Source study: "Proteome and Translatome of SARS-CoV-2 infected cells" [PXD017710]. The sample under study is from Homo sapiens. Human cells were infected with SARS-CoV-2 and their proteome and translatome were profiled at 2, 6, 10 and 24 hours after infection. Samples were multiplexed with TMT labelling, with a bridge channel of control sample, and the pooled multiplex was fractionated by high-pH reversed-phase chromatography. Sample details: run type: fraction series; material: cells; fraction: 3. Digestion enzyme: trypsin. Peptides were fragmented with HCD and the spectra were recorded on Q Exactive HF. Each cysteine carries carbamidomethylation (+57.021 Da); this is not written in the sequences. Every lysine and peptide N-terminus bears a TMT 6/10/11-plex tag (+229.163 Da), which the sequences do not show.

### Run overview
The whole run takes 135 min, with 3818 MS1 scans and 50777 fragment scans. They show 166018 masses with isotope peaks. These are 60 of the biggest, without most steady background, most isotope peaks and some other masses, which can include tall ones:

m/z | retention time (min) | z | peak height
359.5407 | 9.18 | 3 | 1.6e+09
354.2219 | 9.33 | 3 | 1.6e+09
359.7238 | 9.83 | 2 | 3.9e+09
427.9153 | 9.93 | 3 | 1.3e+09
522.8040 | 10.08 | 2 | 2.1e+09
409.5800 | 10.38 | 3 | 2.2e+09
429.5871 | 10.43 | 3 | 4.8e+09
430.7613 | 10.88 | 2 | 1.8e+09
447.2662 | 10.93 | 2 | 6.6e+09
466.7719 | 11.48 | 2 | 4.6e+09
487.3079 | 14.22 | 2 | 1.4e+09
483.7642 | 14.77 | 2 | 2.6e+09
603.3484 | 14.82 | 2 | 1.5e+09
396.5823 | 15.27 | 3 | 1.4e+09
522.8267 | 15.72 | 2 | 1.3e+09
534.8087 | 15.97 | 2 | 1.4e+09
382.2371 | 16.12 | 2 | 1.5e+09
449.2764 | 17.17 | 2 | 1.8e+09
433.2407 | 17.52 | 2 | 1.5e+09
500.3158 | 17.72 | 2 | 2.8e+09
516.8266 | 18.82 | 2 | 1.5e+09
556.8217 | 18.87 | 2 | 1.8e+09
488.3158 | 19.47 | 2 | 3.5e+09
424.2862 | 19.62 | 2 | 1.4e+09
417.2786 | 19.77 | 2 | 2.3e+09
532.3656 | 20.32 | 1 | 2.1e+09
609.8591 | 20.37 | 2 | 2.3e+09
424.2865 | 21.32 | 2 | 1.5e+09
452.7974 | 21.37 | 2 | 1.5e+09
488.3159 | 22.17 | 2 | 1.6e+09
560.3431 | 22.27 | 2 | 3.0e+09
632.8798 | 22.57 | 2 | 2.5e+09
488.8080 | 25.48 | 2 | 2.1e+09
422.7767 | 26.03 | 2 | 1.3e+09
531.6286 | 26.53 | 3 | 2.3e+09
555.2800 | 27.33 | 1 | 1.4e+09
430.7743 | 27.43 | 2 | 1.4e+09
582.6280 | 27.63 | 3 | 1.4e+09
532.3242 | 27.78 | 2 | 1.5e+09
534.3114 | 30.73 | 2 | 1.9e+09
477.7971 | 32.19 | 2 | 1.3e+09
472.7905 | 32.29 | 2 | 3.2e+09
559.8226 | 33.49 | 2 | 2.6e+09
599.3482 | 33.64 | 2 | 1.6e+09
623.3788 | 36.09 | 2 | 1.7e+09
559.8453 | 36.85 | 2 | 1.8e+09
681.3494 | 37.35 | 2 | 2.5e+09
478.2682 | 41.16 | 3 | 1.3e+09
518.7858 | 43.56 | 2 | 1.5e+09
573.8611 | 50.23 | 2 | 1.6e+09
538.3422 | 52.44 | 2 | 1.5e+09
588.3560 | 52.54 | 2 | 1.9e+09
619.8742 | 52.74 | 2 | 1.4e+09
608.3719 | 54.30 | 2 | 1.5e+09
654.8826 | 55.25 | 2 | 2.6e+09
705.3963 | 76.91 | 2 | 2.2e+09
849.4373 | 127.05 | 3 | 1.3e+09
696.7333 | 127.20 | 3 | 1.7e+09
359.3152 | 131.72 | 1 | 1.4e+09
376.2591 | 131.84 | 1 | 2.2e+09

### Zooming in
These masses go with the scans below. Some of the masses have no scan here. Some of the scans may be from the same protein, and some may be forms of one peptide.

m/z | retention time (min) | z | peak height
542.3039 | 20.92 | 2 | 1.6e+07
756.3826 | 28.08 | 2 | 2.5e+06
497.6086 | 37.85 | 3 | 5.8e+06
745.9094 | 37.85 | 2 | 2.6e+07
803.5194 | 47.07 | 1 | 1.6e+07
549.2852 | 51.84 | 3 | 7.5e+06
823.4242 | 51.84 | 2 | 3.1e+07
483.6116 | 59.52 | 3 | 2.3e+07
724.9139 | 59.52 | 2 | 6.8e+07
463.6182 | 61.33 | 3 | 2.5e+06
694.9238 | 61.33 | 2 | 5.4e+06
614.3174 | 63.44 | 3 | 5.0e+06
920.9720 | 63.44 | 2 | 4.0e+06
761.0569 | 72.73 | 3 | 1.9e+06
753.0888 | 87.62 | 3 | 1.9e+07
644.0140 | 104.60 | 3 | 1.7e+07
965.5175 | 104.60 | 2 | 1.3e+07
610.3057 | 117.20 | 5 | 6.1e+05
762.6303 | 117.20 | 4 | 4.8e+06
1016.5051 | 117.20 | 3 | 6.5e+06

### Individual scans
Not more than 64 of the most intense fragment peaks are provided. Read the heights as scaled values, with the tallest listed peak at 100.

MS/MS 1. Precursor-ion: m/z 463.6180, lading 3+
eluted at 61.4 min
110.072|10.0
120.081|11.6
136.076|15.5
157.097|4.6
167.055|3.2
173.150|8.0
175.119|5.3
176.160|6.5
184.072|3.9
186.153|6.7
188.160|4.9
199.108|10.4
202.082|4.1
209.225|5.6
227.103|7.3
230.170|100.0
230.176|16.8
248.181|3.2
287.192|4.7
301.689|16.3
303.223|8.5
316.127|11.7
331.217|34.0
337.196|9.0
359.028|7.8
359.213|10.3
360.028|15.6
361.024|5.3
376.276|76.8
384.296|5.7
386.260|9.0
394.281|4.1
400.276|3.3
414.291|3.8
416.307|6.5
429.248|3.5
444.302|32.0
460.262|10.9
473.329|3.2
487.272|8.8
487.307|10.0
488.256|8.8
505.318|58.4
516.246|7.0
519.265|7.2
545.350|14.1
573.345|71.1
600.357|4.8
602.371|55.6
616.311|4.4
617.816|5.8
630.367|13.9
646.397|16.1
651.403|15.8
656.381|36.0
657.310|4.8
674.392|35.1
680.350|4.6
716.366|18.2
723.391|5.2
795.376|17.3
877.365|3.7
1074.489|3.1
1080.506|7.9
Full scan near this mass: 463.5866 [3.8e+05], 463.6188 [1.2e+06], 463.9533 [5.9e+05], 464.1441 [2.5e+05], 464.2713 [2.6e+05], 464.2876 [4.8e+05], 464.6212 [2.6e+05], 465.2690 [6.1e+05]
Match: TLETLPEK [0.99]
Source protein: Porphobilinogen deaminase (HMBS, P08397)
Annotation:
  199.108 PE-CO internal
  227.103 PE internal
  230.170 intact tag
  301.689 y3 2+
  303.223 a1
  331.217 b1
  376.276 y1
  416.307 a2
  444.302 b2
  487.307 y2-H2O
  505.318 y2
  545.350 a3
  573.345 b3
  602.371 y3
  646.397 a4
  656.381 b4-H2O
  674.392 b4

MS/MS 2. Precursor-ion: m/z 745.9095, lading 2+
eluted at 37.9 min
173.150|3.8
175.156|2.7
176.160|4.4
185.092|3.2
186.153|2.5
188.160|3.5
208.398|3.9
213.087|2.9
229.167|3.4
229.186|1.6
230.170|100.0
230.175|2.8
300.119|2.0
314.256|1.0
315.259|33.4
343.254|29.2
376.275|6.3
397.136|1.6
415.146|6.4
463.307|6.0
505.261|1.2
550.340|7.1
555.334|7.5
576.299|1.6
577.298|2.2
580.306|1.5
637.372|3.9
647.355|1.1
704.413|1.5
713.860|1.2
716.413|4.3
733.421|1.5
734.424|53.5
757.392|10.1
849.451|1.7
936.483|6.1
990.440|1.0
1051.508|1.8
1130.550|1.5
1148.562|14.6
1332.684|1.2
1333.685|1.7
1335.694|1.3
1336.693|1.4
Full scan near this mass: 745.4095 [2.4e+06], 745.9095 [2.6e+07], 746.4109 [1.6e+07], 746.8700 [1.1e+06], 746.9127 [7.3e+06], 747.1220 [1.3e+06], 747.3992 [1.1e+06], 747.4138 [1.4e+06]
Match: IPDSDPSSSK [0.99]
Source protein: Squalene synthase (FDFT1, P37268)
Annotation:
  185.092 PS internal
  213.087 PD internal
  230.170 intact tag
  300.119 PDS internal
  315.259 a1
  343.254 b1
  376.275 y1
  415.146 PDSD internal
  463.307 y2
  550.340 y3
  555.334 b3
  637.372 y4
  716.413 y5-H2O
  734.424 y5
  757.392 b5
  849.451 y6
  936.483 y7
  1051.508 y8
  1130.550 y9-H2O
  1148.562 y9

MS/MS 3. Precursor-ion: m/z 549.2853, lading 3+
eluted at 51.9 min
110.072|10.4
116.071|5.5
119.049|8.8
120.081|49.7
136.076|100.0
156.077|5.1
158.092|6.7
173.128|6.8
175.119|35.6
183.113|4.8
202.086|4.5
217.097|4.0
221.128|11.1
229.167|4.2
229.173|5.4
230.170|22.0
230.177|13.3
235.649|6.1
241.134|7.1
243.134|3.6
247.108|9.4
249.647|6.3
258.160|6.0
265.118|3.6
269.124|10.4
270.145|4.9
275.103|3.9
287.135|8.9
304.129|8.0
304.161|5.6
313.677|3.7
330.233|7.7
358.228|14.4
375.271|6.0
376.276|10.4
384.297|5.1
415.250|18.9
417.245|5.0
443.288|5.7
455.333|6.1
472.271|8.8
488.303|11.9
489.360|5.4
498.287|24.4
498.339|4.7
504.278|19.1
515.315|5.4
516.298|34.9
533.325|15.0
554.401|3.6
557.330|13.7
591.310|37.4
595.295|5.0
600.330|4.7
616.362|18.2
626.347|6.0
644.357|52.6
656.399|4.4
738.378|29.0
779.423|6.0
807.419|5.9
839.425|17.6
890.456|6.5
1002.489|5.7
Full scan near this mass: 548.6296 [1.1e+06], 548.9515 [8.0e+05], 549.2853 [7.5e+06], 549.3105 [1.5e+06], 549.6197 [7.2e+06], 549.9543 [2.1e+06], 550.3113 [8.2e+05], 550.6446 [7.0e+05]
Match: QGTQYTFSSIER [0.99]
Source protein: FACT complex subunit SSRP1 (SSRP1, Q08945)
Annotation:
  120.081 F immonium
  136.076 Y immonium
  158.092 y1-NH3
  175.119 y1
  230.170 intact tag
  243.134 IE internal
  247.108 YT-H2O internal
  265.118 YT internal
  287.135 y2-NH3
  304.161 y2
  330.233 a1
  358.228 b1
  415.250 b2
  417.245 y3
  488.303 a3
  498.287 b3-H2O
  504.278 y4
  516.298 b3
  591.310 y5
  616.362 a4
  626.347 b4-H2O
  644.357 b4
  738.378 y6
  779.423 a5
  807.419 b5
  839.425 y7
  890.456 b6-H2O
  1002.489 y8

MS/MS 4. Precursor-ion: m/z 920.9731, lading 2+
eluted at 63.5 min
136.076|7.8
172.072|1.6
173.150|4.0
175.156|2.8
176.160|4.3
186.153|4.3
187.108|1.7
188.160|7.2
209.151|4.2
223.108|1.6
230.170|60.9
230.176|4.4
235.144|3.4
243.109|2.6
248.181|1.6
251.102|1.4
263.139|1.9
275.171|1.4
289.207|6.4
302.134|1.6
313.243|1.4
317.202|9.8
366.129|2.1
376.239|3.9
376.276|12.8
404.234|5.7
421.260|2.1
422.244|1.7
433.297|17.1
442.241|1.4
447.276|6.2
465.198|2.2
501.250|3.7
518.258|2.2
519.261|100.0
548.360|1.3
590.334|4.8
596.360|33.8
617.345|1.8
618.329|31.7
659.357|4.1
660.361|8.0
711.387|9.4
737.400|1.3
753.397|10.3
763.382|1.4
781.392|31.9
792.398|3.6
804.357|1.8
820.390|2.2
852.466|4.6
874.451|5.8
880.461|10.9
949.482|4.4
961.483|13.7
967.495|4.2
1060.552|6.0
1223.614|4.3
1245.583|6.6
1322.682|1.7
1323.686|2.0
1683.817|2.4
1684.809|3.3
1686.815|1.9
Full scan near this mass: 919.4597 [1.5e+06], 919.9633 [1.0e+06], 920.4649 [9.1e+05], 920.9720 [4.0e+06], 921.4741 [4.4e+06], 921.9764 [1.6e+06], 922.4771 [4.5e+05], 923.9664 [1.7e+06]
Match: SSDVYVSYDYGK [0.99]
Source protein: Sortilin-related receptor (SORL1, Q92673)
Annotation:
  136.076 Y immonium
  187.108 VS internal
  223.108 SY-CO internal
  230.170 intact tag
  235.144 VY-CO internal
  251.102 SY internal
  263.139 VY internal
  289.207 a1
  302.134 SDV internal
  317.202 b1
  366.129 SYD internal
  376.239 a2
  376.276 y1
  404.234 b2
  433.297 y2
  465.198 SDVY internal
  501.250 b3-H2O
  519.261 b3
  590.334 a4
  596.360 y3
  618.329 b4
  711.387 y4
  753.397 a5
  763.382 b5-H2O
  781.392 b5
  852.466 a6
  874.451 y5
  880.461 b6
  949.482 b7-H2O
  961.483 y6
  967.495 b7
  1060.552 y7
  1223.614 y8
  1245.583 b9
  1322.682 y9
  1323.686 y9 M+1

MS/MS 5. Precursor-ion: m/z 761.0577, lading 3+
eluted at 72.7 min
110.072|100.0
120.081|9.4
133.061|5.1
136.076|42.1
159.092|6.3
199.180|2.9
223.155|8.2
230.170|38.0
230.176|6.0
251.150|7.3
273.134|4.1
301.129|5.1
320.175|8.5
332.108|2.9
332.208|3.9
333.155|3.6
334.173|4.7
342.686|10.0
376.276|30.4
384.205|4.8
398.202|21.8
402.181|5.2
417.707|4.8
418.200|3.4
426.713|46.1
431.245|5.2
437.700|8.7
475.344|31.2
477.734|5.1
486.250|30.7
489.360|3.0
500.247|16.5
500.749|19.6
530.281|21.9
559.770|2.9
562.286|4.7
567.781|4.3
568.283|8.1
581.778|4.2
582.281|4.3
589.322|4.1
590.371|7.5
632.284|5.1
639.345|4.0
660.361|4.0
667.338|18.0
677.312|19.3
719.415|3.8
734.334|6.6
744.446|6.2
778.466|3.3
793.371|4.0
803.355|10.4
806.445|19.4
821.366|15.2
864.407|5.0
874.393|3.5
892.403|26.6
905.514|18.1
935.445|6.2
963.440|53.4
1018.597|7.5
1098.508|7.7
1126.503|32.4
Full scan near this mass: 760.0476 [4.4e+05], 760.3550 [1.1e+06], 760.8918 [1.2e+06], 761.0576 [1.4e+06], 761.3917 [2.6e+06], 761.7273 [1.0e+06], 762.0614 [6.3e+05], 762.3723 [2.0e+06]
Match: SNMDGSAAYHLVSEDVK [0.99]
Source protein: Sortilin-related receptor (SORL1, Q92673)
Annotation:
  110.072 H immonium
  136.076 Y immonium
  223.155 HL-CO internal
  230.170 intact tag
  251.150 HL internal
  273.134 YH-CO internal
  301.129 YH internal
  332.108 SED internal
  376.276 y1
  431.245 b2
  475.344 y2
  562.286 b3
  590.371 y3
  632.284 b10 2+
  677.312 b4
  719.415 y4
  734.334 b5
  793.371 a6
  803.355 b6-H2O
  806.445 y5
  821.366 b6
  864.407 a7
  874.393 b7-H2O
  892.403 b7
  905.514 y6
  935.445 a8
  963.440 b8
  1018.597 y7
  1098.508 a9
  1126.503 b9

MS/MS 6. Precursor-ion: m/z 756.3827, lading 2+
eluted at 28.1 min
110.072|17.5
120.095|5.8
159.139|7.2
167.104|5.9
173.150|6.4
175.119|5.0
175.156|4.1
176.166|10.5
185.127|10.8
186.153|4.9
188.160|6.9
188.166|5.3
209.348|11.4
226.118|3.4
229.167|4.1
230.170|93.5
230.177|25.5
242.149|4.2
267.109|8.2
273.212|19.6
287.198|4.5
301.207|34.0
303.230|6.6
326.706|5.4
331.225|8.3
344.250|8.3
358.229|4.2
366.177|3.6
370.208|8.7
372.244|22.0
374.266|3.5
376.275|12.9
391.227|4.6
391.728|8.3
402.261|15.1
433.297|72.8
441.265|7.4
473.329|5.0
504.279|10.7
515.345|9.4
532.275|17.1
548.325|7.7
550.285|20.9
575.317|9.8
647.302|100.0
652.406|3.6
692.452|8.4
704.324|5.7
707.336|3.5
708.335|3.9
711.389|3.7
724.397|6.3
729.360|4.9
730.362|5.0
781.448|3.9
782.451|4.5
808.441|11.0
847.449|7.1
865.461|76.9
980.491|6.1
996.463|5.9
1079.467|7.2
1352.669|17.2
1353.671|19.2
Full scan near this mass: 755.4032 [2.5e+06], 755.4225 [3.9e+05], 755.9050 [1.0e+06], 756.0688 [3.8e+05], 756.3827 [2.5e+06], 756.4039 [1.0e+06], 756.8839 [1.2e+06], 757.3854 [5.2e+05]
Match: unidentified

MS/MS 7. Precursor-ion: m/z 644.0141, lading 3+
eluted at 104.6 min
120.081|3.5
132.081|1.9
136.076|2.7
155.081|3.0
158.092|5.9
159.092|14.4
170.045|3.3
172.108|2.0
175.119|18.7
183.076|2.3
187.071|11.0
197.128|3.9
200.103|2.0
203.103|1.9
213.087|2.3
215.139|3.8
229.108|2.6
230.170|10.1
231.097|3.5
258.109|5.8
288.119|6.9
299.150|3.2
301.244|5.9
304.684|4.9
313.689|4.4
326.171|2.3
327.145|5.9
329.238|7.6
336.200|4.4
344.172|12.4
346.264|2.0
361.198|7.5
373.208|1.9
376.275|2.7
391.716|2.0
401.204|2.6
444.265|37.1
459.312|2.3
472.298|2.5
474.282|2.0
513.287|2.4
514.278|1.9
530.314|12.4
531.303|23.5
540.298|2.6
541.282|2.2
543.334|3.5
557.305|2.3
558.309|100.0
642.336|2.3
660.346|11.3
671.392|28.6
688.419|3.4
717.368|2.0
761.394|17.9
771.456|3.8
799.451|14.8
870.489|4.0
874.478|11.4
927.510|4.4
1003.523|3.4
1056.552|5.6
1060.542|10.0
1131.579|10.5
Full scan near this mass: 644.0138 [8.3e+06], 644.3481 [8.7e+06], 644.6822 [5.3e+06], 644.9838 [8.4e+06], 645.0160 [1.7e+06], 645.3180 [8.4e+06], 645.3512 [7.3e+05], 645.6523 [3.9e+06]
Match: VDNIQAGELTEGIWR [0.99]
Source protein: FACT complex subunit SSRP1 (SSRP1, Q08945)
Annotation:
  158.092 y1-NH3
  159.092 W immonium
  172.108 QA-CO internal
  175.119 y1
  187.071 GE internal
  197.128 LT-H2O internal
  200.103 QA internal
  203.103 TE-CO internal
  213.087 TE-H2O internal
  215.139 LT internal
  230.170 intact tag
  231.097 TE internal
  258.109 AGE internal
  288.119 TEG internal
  301.244 a1
  329.238 b1
  344.172 y2-NH3
  361.198 y2
  401.204 GELT internal
  444.265 b2
  474.282 y3
  514.278 y4-NH3
  530.314 a3
  531.303 y4
  540.298 b3-H2O
  541.282 b3-NH3
  558.309 b3
  642.336 y5-H2O
  660.346 y5
  671.392 b4
  761.394 y6
  771.456 a5
  799.451 b5
  870.489 b6
  874.478 y7
  927.510 b7
  1003.523 y8
  1056.552 b8
  1060.542 y9
  1131.579 y10

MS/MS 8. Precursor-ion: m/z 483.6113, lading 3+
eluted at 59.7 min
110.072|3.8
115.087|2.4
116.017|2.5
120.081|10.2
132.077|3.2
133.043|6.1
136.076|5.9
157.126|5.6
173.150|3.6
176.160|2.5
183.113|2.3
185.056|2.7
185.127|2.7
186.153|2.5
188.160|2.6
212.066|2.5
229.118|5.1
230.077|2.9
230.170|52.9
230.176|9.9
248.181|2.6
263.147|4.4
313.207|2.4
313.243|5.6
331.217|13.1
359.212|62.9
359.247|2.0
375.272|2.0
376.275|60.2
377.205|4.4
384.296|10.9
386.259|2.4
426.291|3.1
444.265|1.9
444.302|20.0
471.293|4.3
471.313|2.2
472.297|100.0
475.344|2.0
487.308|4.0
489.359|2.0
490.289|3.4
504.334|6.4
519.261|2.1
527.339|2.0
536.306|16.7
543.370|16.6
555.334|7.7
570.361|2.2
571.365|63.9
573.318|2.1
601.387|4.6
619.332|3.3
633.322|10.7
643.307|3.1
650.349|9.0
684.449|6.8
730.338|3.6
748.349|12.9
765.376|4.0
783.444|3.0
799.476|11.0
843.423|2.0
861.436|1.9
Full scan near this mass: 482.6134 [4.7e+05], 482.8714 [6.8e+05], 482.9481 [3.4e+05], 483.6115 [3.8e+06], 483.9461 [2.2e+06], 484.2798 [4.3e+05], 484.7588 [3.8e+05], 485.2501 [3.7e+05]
Match: ELVLDNCK [0.99]
Source protein: Acidic leucine-rich nuclear phosphoprotein 32 family member B (ANP32B, Q92688)
Annotation:
  133.043 C(cam) immonium
  229.118 LD internal
  230.077 DN internal
  230.170 intact tag
  331.217 a1
  359.212 b1
  359.247 y1-NH3
  376.275 y1
  444.302 a2
  472.297 b2
  536.306 y2
  543.370 a3
  571.365 b3
  633.322 y3-NH3
  650.349 y3
  684.449 b4
  748.349 y4-NH3
  765.376 y4
  799.476 b5
  861.436 y5-NH3

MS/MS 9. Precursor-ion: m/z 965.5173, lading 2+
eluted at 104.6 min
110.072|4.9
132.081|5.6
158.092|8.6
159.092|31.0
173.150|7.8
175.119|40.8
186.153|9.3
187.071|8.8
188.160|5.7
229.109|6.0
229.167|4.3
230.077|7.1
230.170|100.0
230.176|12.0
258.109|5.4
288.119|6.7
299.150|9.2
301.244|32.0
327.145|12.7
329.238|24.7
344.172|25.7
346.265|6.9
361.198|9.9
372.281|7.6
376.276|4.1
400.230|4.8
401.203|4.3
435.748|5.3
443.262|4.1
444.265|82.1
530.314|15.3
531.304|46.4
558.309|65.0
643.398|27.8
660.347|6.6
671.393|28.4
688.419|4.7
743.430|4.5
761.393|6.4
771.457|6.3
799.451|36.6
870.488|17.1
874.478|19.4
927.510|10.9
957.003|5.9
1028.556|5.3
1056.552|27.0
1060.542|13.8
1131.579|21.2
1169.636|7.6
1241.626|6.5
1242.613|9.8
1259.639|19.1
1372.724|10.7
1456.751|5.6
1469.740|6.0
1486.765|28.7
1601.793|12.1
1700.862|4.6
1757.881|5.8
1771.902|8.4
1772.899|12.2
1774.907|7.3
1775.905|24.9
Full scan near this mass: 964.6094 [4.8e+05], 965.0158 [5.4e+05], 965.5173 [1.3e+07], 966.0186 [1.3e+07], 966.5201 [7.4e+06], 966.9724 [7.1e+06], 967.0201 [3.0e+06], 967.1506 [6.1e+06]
Same neutral mass as scan 7, in a different charge state and at about the same time. Shared peaks include that scan's y1, y2, y4, y5, y6, y7, y9 and y10.
Match: VDNIQAGELTEGIWR [0.99]
Source protein: FACT complex subunit SSRP1 (SSRP1, Q08945)
Annotation:
  158.092 y1-NH3
  159.092 W immonium
  175.119 y1
  187.071 GE internal
  230.077 DN internal
  230.170 intact tag
  258.109 AGE internal
  288.119 TEG internal
  301.244 a1
  329.238 b1
  344.172 y2-NH3
  361.198 y2
  401.203 GELT internal
  444.265 b2
  530.314 a3
  531.304 y4
  558.309 b3
  643.398 a4
  660.347 y5
  671.393 b4
  761.393 y6
  771.457 a5
  799.451 b5
  870.488 b6
  874.478 y7
  927.510 b7
  957.003 p-NH3 2+
  1028.556 a8
  1056.552 b8
  1060.542 y9
  1131.579 y10
  1169.636 b9
  1241.626 y11-H2O
  1242.613 y11-NH3
  1259.639 y11
  1372.724 y12
  1456.751 b12
  1469.740 y13-NH3
  1486.765 y13
  1601.793 y14

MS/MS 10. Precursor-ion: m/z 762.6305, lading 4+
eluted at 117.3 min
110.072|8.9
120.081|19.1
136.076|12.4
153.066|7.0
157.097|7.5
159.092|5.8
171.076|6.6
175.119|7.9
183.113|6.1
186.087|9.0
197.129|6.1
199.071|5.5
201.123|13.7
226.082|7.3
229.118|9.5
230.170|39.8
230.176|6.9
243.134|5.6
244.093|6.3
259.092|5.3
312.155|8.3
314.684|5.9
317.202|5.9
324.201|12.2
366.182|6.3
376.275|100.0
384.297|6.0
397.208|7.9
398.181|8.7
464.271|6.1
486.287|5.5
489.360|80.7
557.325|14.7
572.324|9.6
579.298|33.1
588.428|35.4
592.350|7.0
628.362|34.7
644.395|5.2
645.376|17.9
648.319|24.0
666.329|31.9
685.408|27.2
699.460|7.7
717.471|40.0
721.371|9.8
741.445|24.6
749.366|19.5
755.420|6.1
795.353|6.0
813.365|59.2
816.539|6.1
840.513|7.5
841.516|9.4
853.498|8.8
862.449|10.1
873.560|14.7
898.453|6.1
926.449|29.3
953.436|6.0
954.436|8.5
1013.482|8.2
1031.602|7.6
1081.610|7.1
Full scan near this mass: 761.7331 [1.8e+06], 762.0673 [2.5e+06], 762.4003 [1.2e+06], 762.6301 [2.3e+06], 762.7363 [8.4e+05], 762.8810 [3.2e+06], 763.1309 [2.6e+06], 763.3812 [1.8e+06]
Match: SFDSM(ox)ISTNCTEELENAGVEVLK [0.99]
Source protein: Glutathione reductase, mitochondrial (GSR, P00390)
Annotation:
  120.081 F immonium
  157.097 GV internal
  183.113 IS-H2O internal
  186.087 NA internal
  201.123 IS internal
  226.082 EN-H2O internal
  229.118 VE internal
  230.170 intact tag
  243.134 EL internal
  244.093 EN internal
  259.092 EE internal
  317.202 b1
  376.275 y1
  464.271 b2
  489.360 y2
  579.298 b3
  588.428 y3
  648.319 b4-H2O
  666.329 b4
  699.460 y4-H2O
  717.471 y4
  749.366 b5-CH4SO
  795.353 b5-H2O
  813.365 b5
  816.539 y5
  862.449 b6-CH4SO
  873.560 y6
  898.453 a6
  926.449 b6
  1013.482 b7

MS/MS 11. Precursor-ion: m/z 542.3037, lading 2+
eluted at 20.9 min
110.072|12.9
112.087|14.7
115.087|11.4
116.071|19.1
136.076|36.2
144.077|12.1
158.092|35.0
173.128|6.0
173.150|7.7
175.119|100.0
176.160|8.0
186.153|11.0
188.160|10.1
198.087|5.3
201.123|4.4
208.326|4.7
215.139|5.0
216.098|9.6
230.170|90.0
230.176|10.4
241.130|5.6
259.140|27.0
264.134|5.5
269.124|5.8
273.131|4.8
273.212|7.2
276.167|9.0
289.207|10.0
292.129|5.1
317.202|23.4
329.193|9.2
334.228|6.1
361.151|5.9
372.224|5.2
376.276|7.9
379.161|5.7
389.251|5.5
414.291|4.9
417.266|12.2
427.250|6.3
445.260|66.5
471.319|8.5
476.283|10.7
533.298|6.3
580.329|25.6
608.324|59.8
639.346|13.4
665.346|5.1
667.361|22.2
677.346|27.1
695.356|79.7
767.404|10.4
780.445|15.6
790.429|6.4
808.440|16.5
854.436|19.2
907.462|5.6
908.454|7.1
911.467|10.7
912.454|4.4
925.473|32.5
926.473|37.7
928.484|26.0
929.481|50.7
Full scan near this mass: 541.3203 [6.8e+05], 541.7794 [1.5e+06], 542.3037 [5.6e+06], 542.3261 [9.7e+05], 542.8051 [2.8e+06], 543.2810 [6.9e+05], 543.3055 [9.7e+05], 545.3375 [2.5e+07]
Match: SQYSLTR [0.99]
Source protein: Ubiquitin-conjugating enzyme E2 Q1 (UBE2Q1, Q7Z7E8)
Annotation:
  112.087 R-NH3 immonium
  136.076 Y immonium
  158.092 y1-NH3
  173.128 SL-CO internal
  175.119 y1
  201.123 SL internal
  215.139 LT internal
  230.170 intact tag
  259.140 y2-NH3
  264.134 QY-CO internal
  276.167 y2
  289.207 a1
  292.129 QY internal
  317.202 b1
  361.151 QYS-H2O internal
  372.224 y3-NH3
  379.161 QYS internal
  389.251 y3
  417.266 a2
  427.250 b2-H2O
  445.260 b2
  476.283 y4
  533.298 p-H2O 2+
  580.329 a3
  608.324 b3
  639.346 y5
  667.361 a4
  677.346 b4-H2O
  695.356 b4
  767.404 y6
  780.445 a5
  790.429 b5-H2O
  808.440 b5

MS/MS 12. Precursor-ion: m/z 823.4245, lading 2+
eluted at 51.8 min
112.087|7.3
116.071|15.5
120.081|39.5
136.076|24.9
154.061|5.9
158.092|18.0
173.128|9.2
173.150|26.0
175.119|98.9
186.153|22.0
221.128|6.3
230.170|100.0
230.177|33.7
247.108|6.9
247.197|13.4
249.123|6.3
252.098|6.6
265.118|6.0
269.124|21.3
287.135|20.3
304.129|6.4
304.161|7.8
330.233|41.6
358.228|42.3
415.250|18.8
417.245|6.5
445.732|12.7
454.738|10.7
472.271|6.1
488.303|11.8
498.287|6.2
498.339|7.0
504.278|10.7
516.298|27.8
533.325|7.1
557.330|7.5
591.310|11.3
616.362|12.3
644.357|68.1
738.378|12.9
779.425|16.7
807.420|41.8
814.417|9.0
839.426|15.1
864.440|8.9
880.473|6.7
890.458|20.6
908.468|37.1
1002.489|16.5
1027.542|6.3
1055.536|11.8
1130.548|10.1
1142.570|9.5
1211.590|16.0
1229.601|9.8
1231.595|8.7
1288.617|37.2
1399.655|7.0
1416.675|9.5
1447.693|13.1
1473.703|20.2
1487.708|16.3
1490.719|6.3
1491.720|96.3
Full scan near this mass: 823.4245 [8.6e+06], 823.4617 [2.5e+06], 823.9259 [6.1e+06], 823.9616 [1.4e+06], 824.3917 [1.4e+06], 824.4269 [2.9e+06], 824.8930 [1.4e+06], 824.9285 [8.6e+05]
Same neutral mass as scan 3, at another charge and at about the same time. The peaks in common include that scan's y1, y2, y3, y4, y5, y6, y7 and y8.
Match: QGTQYTFSSIER [0.99]
Source protein: FACT complex subunit SSRP1 (SSRP1, Q08945)
Annotation:
  112.087 R-NH3 immonium
  120.081 F immonium
  136.076 Y immonium
  158.092 y1-NH3
  175.119 y1
  221.128 TF-CO internal
  230.170 intact tag
  247.108 YT-H2O internal
  249.123 TF internal
  265.118 YT internal
  287.135 y2-NH3
  304.161 y2
  330.233 a1
  358.228 b1
  415.250 b2
  417.245 y3
  488.303 a3
  498.287 b3-H2O
  504.278 y4
  516.298 b3
  591.310 y5
  616.362 a4
  644.357 b4
  738.378 y6
  779.425 a5
  807.420 b5
  814.417 p-H2O 2+
  839.426 y7
  880.473 a6
  890.458 b6-H2O
  908.468 b6
  1002.489 y8
  1027.542 a7
  1055.536 b7
  1130.548 y9
  1142.570 b8
  1211.590 b9-H2O
  1229.601 b9
  1231.595 y10
  1288.617 y11

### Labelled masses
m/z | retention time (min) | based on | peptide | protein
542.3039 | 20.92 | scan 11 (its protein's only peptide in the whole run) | SQYSLTR | UBE2Q1 (rests on one peptide)
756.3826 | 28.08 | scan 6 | unassigned | -
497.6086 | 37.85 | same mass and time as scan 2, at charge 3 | IPDSDPSSSK | FDFT1
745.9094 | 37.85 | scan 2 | IPDSDPSSSK | FDFT1
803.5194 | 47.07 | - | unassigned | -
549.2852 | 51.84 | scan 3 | QGTQYTFSSIER | SSRP1
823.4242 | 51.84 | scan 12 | QGTQYTFSSIER | SSRP1
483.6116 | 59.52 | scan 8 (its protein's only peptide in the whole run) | ELVLDNCK | ANP32B (rests on one peptide)
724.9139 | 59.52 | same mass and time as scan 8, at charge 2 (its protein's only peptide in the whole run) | ELVLDNCK | ANP32B (rests on one peptide)
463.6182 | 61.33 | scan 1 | TLETLPEK | HMBS
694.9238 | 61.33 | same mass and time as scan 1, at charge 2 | TLETLPEK | HMBS
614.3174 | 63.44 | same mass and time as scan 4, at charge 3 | SSDVYVSYDYGK | SORL1
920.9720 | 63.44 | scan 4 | SSDVYVSYDYGK | SORL1
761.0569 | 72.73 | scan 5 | SNMDGSAAYHLVSEDVK | SORL1
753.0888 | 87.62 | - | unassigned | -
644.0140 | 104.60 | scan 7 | VDNIQAGELTEGIWR | SSRP1
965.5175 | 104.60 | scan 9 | VDNIQAGELTEGIWR | SSRP1
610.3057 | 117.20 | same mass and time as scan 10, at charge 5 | SFDSM(ox)ISTNCTEELENAGVEVLK | GSR
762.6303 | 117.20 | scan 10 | SFDSM(ox)ISTNCTEELENAGVEVLK | GSR
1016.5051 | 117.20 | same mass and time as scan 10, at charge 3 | SFDSM(ox)ISTNCTEELENAGVEVLK | GSR

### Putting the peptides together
- Scans 3, 7, 9 and 12: 2 peptides of FACT complex subunit SSRP1 (SSRP1, Q08945). These scans cover residues 40-54 and 397-408 of its 709 residues.
- Scans 4 and 5: 2 peptides of Sortilin-related receptor (SORL1, Q92673). These scans cover residues 132-143 and 905-921 of its 2214 residues.